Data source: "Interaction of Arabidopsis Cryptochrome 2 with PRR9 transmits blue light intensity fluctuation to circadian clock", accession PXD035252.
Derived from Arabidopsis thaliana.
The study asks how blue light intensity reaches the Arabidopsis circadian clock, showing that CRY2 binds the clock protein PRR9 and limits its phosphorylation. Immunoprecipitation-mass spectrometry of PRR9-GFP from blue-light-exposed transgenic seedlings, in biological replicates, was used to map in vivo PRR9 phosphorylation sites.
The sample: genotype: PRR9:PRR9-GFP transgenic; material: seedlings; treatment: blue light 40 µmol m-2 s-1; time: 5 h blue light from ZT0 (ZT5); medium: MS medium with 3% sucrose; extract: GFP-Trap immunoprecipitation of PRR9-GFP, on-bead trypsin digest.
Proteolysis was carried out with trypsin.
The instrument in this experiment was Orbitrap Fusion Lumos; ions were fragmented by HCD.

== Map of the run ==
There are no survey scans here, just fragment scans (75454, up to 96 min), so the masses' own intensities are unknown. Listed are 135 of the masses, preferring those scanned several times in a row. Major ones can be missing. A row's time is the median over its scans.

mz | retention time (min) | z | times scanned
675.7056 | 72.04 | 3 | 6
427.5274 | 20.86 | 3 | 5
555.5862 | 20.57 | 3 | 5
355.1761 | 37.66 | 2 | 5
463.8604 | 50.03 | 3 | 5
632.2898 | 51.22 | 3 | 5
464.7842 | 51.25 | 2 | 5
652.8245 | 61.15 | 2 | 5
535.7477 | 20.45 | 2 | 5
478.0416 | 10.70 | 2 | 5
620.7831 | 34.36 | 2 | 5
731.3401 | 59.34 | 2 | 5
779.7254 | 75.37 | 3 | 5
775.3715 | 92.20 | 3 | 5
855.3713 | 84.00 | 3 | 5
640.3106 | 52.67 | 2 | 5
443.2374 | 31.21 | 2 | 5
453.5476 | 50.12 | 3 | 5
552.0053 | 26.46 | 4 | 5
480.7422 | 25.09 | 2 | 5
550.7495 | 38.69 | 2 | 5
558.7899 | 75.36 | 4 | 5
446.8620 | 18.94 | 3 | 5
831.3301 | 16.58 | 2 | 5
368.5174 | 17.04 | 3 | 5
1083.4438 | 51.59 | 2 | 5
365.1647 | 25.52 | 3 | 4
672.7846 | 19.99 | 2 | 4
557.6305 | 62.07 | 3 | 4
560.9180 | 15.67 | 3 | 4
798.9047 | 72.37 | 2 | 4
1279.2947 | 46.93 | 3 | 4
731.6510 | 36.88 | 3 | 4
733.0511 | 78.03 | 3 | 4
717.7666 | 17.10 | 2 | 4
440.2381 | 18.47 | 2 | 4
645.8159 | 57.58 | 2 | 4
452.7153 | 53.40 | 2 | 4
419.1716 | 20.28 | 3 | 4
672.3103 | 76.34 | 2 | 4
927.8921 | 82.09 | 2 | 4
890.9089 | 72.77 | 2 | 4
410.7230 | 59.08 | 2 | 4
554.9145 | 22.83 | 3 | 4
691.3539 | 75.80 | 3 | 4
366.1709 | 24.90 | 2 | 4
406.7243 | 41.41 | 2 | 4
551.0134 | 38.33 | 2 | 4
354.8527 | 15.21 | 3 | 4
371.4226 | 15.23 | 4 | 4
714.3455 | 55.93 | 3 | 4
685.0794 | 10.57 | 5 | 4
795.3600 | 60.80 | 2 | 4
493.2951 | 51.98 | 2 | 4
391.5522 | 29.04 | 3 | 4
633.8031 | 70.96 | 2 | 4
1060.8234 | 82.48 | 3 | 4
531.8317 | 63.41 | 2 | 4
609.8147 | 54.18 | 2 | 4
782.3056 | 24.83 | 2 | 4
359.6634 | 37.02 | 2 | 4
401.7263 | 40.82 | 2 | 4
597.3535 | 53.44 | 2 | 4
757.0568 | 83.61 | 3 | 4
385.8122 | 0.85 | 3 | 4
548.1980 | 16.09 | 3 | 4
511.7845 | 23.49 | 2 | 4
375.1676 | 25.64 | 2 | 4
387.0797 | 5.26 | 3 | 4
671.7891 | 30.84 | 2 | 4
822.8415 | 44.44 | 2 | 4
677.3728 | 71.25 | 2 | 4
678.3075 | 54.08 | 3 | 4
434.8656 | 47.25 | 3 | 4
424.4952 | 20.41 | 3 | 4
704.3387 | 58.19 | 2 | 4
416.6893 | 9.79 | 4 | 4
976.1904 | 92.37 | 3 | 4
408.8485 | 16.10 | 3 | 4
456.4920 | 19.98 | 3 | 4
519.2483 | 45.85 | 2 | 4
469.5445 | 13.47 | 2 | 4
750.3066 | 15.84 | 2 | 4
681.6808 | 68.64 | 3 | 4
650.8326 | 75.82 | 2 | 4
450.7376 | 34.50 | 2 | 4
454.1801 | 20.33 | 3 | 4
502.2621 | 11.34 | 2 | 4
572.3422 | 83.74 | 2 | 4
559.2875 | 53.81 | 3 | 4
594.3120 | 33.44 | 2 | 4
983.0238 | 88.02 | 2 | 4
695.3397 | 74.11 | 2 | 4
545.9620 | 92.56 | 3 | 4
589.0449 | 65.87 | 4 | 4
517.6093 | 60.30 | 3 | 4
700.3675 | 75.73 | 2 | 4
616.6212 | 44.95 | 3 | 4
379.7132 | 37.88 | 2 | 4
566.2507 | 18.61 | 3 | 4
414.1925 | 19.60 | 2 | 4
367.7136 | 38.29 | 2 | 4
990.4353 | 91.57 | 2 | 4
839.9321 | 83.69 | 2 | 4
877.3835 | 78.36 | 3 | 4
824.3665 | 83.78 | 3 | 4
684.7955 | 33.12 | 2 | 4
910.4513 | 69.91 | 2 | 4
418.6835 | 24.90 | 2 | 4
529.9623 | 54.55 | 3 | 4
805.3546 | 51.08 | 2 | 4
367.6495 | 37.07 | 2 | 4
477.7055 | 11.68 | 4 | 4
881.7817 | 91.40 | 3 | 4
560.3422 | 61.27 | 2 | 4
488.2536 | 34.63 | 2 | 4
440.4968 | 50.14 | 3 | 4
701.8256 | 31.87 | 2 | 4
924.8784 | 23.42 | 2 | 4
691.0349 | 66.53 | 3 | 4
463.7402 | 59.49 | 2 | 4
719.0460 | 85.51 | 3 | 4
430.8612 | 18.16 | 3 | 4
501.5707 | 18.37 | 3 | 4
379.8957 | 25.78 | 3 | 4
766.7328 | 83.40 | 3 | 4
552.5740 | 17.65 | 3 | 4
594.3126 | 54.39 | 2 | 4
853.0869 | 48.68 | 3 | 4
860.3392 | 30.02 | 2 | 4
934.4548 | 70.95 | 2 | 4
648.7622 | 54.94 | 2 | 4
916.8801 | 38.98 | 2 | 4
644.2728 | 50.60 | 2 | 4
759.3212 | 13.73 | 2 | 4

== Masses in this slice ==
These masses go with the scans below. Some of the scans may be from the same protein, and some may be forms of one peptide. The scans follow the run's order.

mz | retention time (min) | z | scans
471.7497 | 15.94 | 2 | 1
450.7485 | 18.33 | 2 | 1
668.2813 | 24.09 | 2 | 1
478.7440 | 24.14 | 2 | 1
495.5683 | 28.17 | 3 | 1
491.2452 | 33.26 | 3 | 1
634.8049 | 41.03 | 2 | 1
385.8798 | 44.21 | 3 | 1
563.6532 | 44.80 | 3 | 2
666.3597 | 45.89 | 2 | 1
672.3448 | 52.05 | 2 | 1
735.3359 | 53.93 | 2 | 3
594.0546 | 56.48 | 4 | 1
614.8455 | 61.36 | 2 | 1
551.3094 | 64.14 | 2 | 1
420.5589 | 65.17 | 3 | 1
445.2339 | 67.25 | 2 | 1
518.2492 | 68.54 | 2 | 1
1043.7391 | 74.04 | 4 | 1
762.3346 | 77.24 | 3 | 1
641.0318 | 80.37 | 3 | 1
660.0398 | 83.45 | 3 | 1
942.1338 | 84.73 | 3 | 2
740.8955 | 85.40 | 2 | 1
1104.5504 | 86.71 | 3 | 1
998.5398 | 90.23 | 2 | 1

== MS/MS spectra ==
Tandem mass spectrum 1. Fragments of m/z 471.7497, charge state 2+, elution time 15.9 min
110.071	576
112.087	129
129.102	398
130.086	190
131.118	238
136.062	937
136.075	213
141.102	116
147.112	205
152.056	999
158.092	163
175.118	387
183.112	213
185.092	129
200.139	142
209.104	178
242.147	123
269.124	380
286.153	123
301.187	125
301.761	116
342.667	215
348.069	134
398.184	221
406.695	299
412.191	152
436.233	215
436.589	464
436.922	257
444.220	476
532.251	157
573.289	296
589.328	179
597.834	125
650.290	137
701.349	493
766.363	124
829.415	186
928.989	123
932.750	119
Peak identities: y1 = 175.118, y3 = 436.233, y4 = 573.289, y5 = 701.349, y6 = 829.415, b2 = 242.147, y1-NH3 = 158.092, y5-NH3^2 = 342.667, y6-NH3^2 = 406.695, immonium H = 110.071, immonium R-NH3 = 112.087
Top hit: LQQHFNR
Confidence: 99%

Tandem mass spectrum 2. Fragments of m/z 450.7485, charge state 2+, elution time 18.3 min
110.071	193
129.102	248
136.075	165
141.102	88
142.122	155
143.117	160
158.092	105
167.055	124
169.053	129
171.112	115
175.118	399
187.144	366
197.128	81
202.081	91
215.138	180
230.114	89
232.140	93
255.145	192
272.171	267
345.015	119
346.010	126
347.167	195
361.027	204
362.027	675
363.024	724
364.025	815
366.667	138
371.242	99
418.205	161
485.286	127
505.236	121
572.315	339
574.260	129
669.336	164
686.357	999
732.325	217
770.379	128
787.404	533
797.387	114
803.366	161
Peak identities: y1 = 175.118, y2 = 272.171, y3 = 371.242, y4 = 485.286, y5 = 572.315, y6 = 686.357, y7 = 787.404, b2 = 215.138, y1-NH3 = 158.092, y2-NH3 = 255.145, y6-NH3 = 669.336, y7-NH3 = 770.379, b2-H2O = 197.128, a2 = 187.144, internal-NS = 202.081
Top hit: LTNSNVPR
Confidence: 99%

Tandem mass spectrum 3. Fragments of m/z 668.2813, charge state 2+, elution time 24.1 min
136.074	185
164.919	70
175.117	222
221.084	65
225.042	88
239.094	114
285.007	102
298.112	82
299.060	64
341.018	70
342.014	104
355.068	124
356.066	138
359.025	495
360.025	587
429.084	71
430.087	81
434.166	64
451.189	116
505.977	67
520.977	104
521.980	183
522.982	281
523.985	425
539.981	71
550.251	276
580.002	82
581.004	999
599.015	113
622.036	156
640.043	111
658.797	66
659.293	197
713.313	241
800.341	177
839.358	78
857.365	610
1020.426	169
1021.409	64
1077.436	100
Peak identities: y1 = 175.117, y6 = 550.251, y7 = 713.313, y8 = 800.341, y9 = 857.365, y10 = 1020.426, y9-H2O = 839.358, b5-H2O = 298.112, immonium Y = 136.074
Top hit: SGGGGYGSYGSSSGR
Confidence: 90%

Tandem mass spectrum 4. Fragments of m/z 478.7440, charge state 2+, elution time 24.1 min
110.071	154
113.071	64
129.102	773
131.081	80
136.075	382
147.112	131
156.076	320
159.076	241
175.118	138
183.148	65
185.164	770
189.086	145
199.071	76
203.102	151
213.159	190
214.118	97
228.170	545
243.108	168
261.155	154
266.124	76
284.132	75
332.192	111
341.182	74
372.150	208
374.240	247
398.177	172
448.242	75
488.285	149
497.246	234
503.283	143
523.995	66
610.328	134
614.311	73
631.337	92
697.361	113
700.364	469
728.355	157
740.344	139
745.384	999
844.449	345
Peak identities: y1 = 156.076, y3 = 284.132, y4 = 398.177, y5 = 497.246, y6 = 610.328, y7 = 697.361, b2 = 159.076, y3-H2O = 266.124, a2 = 131.081, immonium H = 110.071
Top hit: TGTSLVNGAH
Confidence: 99%

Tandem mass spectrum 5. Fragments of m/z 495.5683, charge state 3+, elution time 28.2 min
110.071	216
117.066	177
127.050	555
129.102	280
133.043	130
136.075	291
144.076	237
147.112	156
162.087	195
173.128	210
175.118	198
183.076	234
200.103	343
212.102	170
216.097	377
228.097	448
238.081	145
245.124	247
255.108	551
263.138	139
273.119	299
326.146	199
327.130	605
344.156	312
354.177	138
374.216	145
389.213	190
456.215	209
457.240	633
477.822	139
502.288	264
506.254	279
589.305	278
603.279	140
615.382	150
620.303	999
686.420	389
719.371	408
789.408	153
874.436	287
Peak identities: y1 = 175.118, y3 = 374.216, y5 = 589.305, y8 = 874.436, y9^2 = 506.254, a1 = 133.043, immonium H = 110.071
Top hit: C[Carbamidomethyl]EALHGDISQAQR
Confidence: 90%

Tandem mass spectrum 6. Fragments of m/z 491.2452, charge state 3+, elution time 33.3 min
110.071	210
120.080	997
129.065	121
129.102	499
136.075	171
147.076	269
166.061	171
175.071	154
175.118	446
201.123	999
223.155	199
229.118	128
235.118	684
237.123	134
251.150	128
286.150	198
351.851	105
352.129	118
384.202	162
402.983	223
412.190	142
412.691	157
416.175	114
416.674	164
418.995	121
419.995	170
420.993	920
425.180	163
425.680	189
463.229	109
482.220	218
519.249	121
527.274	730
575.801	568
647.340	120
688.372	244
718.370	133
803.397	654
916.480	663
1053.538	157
Peak identities: y1 = 175.118, y5 = 688.372, y6 = 803.397, y7 = 916.480, y8 = 1053.538, y8^2 = 527.274, y9^2 = 575.801, y9^3 = 384.202, b2 = 175.071, a2 = 147.076, internal-ID-CO = 201.123, internal-HI-CO = 223.155, internal-ID = 229.118, internal-PH = 235.118, internal-HI = 251.150, internal-PHID = 463.229, immonium H = 110.071, immonium F = 120.080
Top hit: SSFPHIDEQQKR
Confidence: 90%

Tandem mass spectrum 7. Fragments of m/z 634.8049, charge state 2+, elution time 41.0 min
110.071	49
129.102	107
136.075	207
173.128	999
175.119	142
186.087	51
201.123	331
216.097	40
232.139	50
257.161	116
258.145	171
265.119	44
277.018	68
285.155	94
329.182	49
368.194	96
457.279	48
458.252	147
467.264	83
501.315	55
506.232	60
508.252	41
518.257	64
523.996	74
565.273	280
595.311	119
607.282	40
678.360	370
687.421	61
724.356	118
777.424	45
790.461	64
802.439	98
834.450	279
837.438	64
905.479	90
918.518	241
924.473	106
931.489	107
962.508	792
Peak identities: y1 = 175.119, y3 = 458.252, y4 = 595.311, y5 = 724.356, y6 = 837.438, y7 = 924.473, y8-NH3^2 = 518.257, immonium H = 110.071
Top hit: ESQSIEHPWR
Confidence: 90%

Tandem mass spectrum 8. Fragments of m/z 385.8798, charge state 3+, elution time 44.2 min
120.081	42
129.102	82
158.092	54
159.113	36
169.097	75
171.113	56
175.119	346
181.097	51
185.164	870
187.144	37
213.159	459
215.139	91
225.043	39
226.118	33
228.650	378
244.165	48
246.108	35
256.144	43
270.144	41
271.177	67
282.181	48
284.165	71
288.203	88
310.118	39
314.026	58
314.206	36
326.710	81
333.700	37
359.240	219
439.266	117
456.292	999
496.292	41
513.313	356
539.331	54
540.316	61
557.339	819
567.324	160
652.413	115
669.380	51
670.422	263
Peak identities: y1 = 175.119, y2 = 288.203, y5 = 669.380, b2 = 171.113, y1-NH3 = 158.092, y2-NH3 = 271.177, immonium F = 120.081
Top hit: LGNTTPHFIR
Confidence: 90%
Probably co-isolated: VLTPALR (2+, m/z 385.25): b2 = 213.159, b3 = 314.206, y3 = 359.240, y4 = 456.292, y5 = 557.339, y6 = 670.422

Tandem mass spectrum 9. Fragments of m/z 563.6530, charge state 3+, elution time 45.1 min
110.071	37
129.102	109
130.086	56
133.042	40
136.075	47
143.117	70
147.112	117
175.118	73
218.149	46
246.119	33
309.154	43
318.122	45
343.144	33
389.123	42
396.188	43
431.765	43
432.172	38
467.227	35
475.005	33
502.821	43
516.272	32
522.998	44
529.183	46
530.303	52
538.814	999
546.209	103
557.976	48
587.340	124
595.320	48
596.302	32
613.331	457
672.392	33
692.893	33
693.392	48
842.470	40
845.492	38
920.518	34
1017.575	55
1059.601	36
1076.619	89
Peak identities: y1 = 147.112, y2 = 218.149, y5 = 516.272, y6 = 613.331, b7^2 = 431.765, b9 = 1076.619, b9^2 = 538.814, b10^2 = 587.340, b12^2 = 692.893, y1-H2O = 129.102, y1-NH3 = 130.086, y6-H2O = 595.320, y6-NH3 = 596.302, b7-NH3 = 845.492, b9-NH3 = 1059.601, b9-NH3^2 = 530.303, parent-NH3^3 = 557.976, internal-PPN = 309.154, internal-PPNS = 396.188, internal-PPNSA = 467.227, b12^2+i = 693.392
Top hit: RPRPLLEVDPPNSAK
Confidence: 90%

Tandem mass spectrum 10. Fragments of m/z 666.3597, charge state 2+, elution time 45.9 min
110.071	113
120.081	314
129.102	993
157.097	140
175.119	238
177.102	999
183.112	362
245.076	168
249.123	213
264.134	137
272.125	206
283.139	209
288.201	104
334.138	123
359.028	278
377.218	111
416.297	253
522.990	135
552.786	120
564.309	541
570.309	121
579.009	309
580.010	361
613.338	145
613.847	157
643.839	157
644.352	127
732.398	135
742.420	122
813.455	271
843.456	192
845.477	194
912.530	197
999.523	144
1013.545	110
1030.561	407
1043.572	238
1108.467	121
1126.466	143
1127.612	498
Peak identities: -
Top hit: unidentified

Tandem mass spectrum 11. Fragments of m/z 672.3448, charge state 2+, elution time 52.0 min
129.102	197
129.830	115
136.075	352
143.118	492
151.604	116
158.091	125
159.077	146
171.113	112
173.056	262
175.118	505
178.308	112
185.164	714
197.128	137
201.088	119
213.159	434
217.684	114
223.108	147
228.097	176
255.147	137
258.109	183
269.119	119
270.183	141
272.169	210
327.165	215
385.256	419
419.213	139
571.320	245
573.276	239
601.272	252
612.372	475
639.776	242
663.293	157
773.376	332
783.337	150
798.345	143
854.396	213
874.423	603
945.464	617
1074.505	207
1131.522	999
Peak identities: y1 = 175.118, y2 = 272.169, y3 = 385.256, y5 = 571.320, y8 = 874.423, y9 = 945.464, y10 = 1074.505, y11 = 1131.522, b2 = 213.159, b3 = 270.183, b8 = 773.376, y1-NH3 = 158.091, y2-NH3 = 255.147, a2 = 185.164, internal-LG-CO = 143.118, internal-LG = 171.113, internal-EA = 201.088, internal-GEA = 258.109
Top hit: VLGEATSDADLPR
Confidence: 99%

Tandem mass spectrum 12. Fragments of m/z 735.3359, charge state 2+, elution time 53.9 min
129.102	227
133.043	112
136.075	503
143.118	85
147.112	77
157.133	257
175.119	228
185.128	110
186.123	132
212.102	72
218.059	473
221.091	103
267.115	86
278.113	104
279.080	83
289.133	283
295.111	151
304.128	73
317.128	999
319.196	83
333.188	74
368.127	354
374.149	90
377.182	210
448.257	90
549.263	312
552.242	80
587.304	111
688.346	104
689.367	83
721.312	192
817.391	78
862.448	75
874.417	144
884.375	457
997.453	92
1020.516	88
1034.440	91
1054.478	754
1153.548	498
Peak identities: y1 = 175.119, y3 = 333.188, y5 = 549.263, y7 = 721.312, y8 = 884.375, y9 = 997.453, y10 = 1054.478, y11 = 1153.548, b2 = 218.059, b3 = 317.128, a1 = 133.043, a3 = 289.133, internal-YG = 221.091, immonium Y = 136.075
Top hit: C[Carbamidomethyl]GVVGIYGDSEASR
Confidence: 99%

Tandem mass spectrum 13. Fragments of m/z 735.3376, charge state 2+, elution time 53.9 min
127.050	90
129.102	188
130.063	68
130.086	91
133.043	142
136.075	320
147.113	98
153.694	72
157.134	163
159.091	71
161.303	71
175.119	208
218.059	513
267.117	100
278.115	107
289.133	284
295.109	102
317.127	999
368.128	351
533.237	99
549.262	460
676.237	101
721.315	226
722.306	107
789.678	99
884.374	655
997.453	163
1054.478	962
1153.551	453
The same precursor as scan 12 and at about the same time. Shared peaks include scan 12's b3, y1, y5, y7, y8, y9, y10 and y11.
Peak identities: y1 = 175.119, y5 = 549.262, y7 = 721.315, y8 = 884.374, y9 = 997.453, y10 = 1054.478, y11 = 1153.551, b2 = 218.059, b3 = 317.127, a1 = 133.043, a3 = 289.133, immonium Y = 136.075
Top hit: C[Carbamidomethyl]GVVGIYGDSEASR
Confidence: 99%

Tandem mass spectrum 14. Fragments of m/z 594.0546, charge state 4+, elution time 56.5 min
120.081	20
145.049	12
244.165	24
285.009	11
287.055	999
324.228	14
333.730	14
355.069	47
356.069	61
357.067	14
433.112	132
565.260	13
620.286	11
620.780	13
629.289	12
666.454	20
Peak identities: y2 = 244.165, y6 = 666.454, y6^2 = 333.730, b9^2 = 565.260, b10^2 = 629.289, b10-H2O^2 = 620.286, b10-NH3^2 = 620.780, immonium F = 120.081
Top hit: QLHQDHNQQQFSSEPILVPK
Confidence: 60%

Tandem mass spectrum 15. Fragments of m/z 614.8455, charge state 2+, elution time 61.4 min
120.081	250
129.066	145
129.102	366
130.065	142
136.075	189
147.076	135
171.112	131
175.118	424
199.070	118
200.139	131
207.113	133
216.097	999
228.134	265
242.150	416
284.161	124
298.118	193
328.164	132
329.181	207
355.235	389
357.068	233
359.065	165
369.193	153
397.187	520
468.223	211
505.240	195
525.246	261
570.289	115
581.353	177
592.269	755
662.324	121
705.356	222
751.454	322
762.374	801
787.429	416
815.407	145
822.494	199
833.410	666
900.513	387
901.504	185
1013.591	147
Peak identities: y7 = 787.429, y8 = 900.513, y9 = 1013.591, b2 = 216.097, b3 = 329.181, y1-H2O = 129.102, y2-H2O = 200.139, b2-NH3 = 199.070
Top hit: TNIINNVEIAK
Confidence: 90%

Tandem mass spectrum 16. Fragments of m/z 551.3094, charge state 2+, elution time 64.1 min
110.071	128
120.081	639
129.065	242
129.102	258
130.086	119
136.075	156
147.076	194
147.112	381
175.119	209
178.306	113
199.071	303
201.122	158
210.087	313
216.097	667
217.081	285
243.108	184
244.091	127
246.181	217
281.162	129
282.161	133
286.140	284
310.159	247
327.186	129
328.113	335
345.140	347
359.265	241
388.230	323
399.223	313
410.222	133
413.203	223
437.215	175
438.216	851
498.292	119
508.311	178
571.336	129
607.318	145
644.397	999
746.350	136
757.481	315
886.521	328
Peak identities: y1 = 147.112, y2 = 246.181, y3 = 359.265, y6 = 644.397, y7 = 757.481, y8 = 886.521, b2 = 216.097, b3 = 345.140, y1-H2O = 129.102, y1-NH3 = 130.086, b2-NH3 = 199.071, b3-NH3 = 328.113, internal-GEV = 286.140, internal-LGEV = 399.223
Top hit: TNELGEVLVK
Confidence: 99%

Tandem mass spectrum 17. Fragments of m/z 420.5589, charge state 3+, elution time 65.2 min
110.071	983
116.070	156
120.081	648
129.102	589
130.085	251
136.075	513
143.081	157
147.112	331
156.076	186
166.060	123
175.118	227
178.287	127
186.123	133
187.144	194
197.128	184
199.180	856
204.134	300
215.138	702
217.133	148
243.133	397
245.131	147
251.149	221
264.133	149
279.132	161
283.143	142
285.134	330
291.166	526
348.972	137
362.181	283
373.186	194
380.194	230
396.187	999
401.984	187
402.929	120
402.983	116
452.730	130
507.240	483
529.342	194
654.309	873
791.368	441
Peak identities: y1 = 147.112, y2 = 204.134, y3 = 291.166, y5 = 507.240, y6 = 654.309, y7 = 791.368, y7^2 = 396.187, y8^2 = 452.730, y1-H2O = 129.102, y1-NH3 = 130.085, y2-H2O = 186.123, a2 = 199.180, internal-IE-CO = 215.138, internal-IE = 243.133, internal-IH = 251.149, internal-HF = 285.134, internal-EIH-H2O = 362.181, internal-EIH = 380.194, immonium H = 110.071, immonium F = 120.081
Top hit: LIEIHFSESGK
Confidence: 98%

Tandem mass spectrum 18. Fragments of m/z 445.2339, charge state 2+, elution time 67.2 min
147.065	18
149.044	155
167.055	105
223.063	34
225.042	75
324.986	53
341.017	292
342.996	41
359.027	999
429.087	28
Peak identities: -
Top hit: LC[Carbamidomethyl]YLALH
Confidence: 35%

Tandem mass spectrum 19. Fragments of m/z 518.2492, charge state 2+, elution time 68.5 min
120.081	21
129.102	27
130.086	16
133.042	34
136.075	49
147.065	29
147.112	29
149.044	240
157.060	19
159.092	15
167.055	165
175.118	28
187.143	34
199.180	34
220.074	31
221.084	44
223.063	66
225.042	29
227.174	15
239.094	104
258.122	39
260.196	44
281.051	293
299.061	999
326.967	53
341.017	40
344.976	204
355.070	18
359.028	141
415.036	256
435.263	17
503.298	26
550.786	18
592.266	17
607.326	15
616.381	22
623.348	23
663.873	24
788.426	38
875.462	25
Peak identities: y1 = 147.112, y2 = 260.196, y4 = 503.298, y5 = 616.381, y7 = 788.426, y8 = 875.462, y1-H2O = 129.102, y1-NH3 = 130.086, a1 = 133.042, a2 = 220.074, immonium W = 159.092
Top hit: C[Carbamidomethyl]SGDIGWLK
Confidence: 90%

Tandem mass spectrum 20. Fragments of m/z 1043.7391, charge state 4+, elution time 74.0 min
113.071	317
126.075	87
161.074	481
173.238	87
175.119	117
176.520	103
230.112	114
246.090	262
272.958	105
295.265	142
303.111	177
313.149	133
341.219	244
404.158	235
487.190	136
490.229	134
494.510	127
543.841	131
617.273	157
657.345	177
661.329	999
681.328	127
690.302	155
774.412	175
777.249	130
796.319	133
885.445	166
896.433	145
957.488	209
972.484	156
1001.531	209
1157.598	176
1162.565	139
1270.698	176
Peak identities: -
Top hit: unassigned

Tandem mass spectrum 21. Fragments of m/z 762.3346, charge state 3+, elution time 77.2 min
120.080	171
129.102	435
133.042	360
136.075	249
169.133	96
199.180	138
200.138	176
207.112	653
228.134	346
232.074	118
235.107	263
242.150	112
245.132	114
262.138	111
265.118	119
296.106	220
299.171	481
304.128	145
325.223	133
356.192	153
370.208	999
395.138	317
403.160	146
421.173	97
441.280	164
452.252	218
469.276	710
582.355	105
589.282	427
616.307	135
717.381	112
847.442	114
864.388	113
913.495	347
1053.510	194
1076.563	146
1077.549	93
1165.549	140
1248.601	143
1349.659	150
Peak identities: y2 = 262.138, y5 = 589.282, y6 = 717.381, y8 = 913.495, y9 = 1076.563, y11 = 1248.601, y12 = 1349.659, y15^2 = 864.388, b2 = 235.107, b3 = 395.138, y1-H2O = 129.102, a2 = 207.112, internal-PVK = 325.223, internal-FTGD = 421.173, immonium F = 120.080, immonium C(cam) = 133.042, immonium Y = 136.075
Top hit: SFC[Carbamidomethyl]YAC[Carbamidomethyl]FTGDYPVKPTEDK
Confidence: 99%

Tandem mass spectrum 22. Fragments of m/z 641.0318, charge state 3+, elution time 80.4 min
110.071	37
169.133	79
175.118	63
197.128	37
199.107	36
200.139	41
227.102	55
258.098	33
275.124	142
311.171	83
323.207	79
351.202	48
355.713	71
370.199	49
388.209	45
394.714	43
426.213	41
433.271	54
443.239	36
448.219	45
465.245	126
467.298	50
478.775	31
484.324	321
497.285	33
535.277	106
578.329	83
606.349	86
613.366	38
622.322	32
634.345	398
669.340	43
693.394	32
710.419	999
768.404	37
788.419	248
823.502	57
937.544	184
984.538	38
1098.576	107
Peak identities: y1 = 175.118, y4 = 484.324, y5 = 613.366, y6 = 710.419, y6^2 = 355.713, y7 = 823.502, y8 = 937.544, b2 = 275.124, b3 = 388.209, b4 = 535.277, b5 = 634.345, b7 = 788.419, b7^2 = 394.714, b8^2 = 443.239, b9 = 984.538, b10 = 1098.576, y4-NH3 = 467.298, y6-NH3 = 693.394, b3-H2O = 370.199, a5 = 606.349, internal-VP-CO = 169.133, internal-VP = 197.128, internal-PE-CO = 199.107, internal-PE = 227.102, internal-PVN = 311.171, internal-VPGP = 351.202, internal-PGPVN = 465.245, internal-HLFV = 497.285, internal-PGPVNI = 578.329, immonium H = 110.071
Top hit: HHLFVPGPVNIPEPVIR
Confidence: 99%

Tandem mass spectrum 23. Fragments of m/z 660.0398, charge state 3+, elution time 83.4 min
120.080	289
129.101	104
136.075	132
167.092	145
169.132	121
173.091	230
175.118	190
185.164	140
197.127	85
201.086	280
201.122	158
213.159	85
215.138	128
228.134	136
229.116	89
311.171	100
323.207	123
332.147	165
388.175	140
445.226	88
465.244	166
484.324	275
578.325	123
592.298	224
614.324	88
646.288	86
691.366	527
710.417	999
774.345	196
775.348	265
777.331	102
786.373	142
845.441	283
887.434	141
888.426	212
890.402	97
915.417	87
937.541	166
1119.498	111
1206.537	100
Peak identities: y1 = 175.118, y4 = 484.324, y6 = 710.417, y8 = 937.541, b2 = 332.147, b3 = 445.226, b4 = 592.298, b5 = 691.366, b7 = 845.441, a1 = 167.092, internal-VP-CO = 169.132, internal-VI-CO = 185.164, internal-VP = 197.127, internal-VI = 213.159, internal-NI = 228.134, internal-PVN = 311.171, internal-PGPVN = 465.244, internal-PGPVNI = 578.325, immonium F = 120.080
Top hit: [Carbamidomethyl]-HHLFVPGPVNIPEPVIR
Confidence: 35%
Could also be: HH[Carbamidomethyl]LFVPGPVNIPEPVIR (confidence 20%); H[Carbamidomethyl]HLFVPGPVNIPEPVIR (confidence 15%)

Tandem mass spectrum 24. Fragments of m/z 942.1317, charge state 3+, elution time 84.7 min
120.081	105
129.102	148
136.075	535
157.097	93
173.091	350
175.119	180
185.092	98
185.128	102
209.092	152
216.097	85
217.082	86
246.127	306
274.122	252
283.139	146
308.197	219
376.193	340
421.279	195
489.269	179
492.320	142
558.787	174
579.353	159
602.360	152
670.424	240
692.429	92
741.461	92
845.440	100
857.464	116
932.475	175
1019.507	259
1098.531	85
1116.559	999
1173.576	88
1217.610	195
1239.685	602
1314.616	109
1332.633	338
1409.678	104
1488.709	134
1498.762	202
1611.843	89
Peak identities: y1 = 175.119, y3 = 376.193, y4 = 489.269, y5 = 602.360, y7 = 845.440, y8 = 932.475, y9 = 1019.507, y10 = 1116.559, y10^2 = 558.787, y11 = 1217.610, y12 = 1332.633, y14 = 1488.709, b2 = 185.128, b6 = 579.353, b7 = 692.429, b11 = 1173.576, y12-H2O = 1314.616, internal-GV-CO = 129.102, internal-GV = 157.097, internal-SP = 185.092, internal-DT = 217.082, internal-PPI = 308.197, internal-PPII = 421.279, immonium Y = 136.075
Top hit: IASPPIIASC[Carbamidomethyl]YYGVDTPSSNELISNR
Confidence: 99%

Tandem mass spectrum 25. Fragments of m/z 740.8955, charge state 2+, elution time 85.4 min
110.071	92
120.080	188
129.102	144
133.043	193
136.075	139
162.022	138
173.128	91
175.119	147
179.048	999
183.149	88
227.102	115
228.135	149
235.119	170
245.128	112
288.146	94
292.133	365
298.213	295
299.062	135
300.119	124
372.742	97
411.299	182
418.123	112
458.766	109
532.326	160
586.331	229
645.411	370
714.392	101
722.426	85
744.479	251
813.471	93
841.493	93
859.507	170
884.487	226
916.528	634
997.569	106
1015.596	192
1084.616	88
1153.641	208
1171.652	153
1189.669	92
Peak identities: y1 = 179.048, y2 = 292.133, b2 = 235.119, b5 = 532.326, b6 = 645.411, b7 = 744.479, b7^2 = 372.742, b8 = 859.507, b9 = 916.528, b9^2 = 458.766, b10 = 1015.596, b12 = 1189.669, b3-H2O = 288.146, b8-H2O = 841.493, b11-H2O = 1084.616, b12-H2O = 1171.652, b12-H2O^2 = 586.331, internal-ALL = 298.213, internal-ALLL = 411.299, immonium H = 110.071, immonium C(cam) = 133.043
Top hit: HPALLLVDGVSSIC[Carbamidomethyl]
Confidence: 99%

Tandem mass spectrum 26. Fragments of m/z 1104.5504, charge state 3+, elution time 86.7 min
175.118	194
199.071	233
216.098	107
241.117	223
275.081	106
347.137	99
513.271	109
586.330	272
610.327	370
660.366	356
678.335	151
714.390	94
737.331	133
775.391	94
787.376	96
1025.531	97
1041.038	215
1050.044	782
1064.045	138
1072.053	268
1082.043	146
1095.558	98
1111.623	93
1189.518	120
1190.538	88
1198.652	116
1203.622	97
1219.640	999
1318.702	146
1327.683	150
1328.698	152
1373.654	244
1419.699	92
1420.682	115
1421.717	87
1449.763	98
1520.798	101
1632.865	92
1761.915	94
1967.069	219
Peak identities: y1 = 175.118, y6 = 660.366, y7 = 775.391, y9 = 1025.531, y9^2 = 513.271, y11 = 1219.640, y11^2 = 610.327, y12 = 1318.702, y13 = 1449.763, b2 = 275.081, b9 = 1189.518, b12-H2O^2 = 737.331, internal-NT = 216.098
Top hit: NC[Carbamidomethyl]TQKEEWISNTVTAVMVPPHIDGSEIVR via the M+1 peak
Confidence: 85%

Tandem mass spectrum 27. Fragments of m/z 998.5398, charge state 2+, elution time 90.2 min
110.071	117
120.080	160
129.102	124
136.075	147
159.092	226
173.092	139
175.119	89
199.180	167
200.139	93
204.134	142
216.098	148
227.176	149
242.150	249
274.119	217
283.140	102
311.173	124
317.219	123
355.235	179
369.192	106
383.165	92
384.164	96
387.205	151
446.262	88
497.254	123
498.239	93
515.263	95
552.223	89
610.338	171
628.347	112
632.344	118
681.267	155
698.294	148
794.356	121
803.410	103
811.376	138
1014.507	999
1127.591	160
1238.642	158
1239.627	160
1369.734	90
Peak identities: y2 = 204.134, y3 = 317.219, y4 = 446.262, y5 = 632.344, y7 = 803.410, y9 = 1014.507, y10 = 1127.591, b2 = 227.176, b3 = 355.235, b5 = 628.347, y1-H2O = 129.102, b5-H2O = 610.338, a2 = 199.180, internal-QS = 216.098, internal-LQ = 242.150, internal-SW = 274.119, internal-SWI-H2O = 369.192, internal-PNGN = 383.165, internal-SWI = 387.205, internal-LQSW = 515.263, internal-PNGNWE = 698.294, immonium W = 159.092
Top hit: ILQSWIQLPNGNWELGK
Confidence: 99%

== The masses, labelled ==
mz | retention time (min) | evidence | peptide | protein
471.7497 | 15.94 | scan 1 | LQQHFNR | VIII-1 (or a close relative)
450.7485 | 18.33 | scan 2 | LTNSNVPR | VIII-1
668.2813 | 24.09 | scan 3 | SGGGGYGSYGSSSGR | RH9
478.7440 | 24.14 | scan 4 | TGTSLVNGAH | At1g77840
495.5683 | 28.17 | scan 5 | C[Carbamidomethyl]EALHGDISQAQR | RH9
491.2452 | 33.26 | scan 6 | SSFPHIDEQQKR | PAT1
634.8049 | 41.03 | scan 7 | ESQSIEHPWR | STP1
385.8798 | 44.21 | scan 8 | LGNTTPHFIR | VIII-1 (or a close relative)
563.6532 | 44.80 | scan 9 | RPRPLLEVDPPNSAK | PAT1
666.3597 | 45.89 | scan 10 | unlabelled | -
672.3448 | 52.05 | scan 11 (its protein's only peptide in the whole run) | VLGEATSDADLPR | GAUT1 (rests on one peptide)
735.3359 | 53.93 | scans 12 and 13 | C[Carbamidomethyl]GVVGIYGDSEASR | ASE2
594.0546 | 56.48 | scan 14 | QLHQDHNQQQFSSEPILVPK (uncertain) | PAT1, if the peptide is right
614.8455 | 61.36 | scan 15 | TNIINNVEIAK | At1g77840
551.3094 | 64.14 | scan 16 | TNELGEVLVK | VIII-1
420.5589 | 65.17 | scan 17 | LIEIHFSESGK | VIII-1
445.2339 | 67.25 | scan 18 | LC[Carbamidomethyl]YLALH (only a guess) | ASE2 (or a close relative), if the peptide is right
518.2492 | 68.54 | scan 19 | C[Carbamidomethyl]SGDIGWLK | VIII-1
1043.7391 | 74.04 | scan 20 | unlabelled | -
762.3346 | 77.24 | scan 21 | SFC[Carbamidomethyl]YAC[Carbamidomethyl]FTGDYPVKPTEDK | ASE2
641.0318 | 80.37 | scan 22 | HHLFVPGPVNIPEPVIR | AGT1
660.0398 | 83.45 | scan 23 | [Carbamidomethyl]-HHLFVPGPVNIPEPVIR (only a guess) | AGT1, if the peptide is right
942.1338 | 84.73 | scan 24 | IASPPIIASC[Carbamidomethyl]YYGVDTPSSNELISNR | ASE2
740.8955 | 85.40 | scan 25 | HPALLLVDGVSSIC[Carbamidomethyl] | AGT1
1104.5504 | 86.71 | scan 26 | NC[Carbamidomethyl]TQKEEWISNTVTAVMVPPHIDGSEIVR via the M+1 peak | AGT1
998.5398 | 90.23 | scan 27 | ILQSWIQLPNGNWELGK | VIII-1

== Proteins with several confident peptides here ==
- Scans 1, 2, 8, 16, 17, 19 and 27: 7 peptides of Myosin-1 (VIII-1, Q9LHE9). These scans cover residues 40-47, 114-130, 313-323, 552-558, 724-733, 930-938 and 944-953 of its 1166 residues. 2 of the peptides could also come from a close relative.
- Scans 3 and 5: 2 peptides of DEAD-box ATP-dependent RNA helicase 9, mitochondrial (RH9, Q9LUW6). These scans cover residues 387-399 and 515-529 of its 610 residues.
- Scans 4 and 15: 2 peptides of Probable eukaryotic translation initiation factor 5-2 (At1g77840, Q9S825). These scans cover residues 36-46 and 73-82 of its 437 residues.
- Scans 6 and 9: 2 peptides of Protein PAT1 homolog (PAT1, Q0WPK4). These scans cover residues 474-488 and 761-772 of its 793 residues. Scan 14 may belong here too.
- Scans 12, 13, 21 and 24: 3 peptides of Amidophosphoribosyltransferase 2, chloroplastic (ASE2, Q9STG9). These scans cover residues 87-100, 460-485 and 518-536 of its 561 residues. Scan 18 may belong here too.
- Scans 22, 25 and 26: 3 peptides of Serine--glyoxylate aminotransferase (AGT1, Q56YA5). These scans cover residues 10-26, 168-181 and 296-324 of its 401 residues. Scan 23 may belong here too.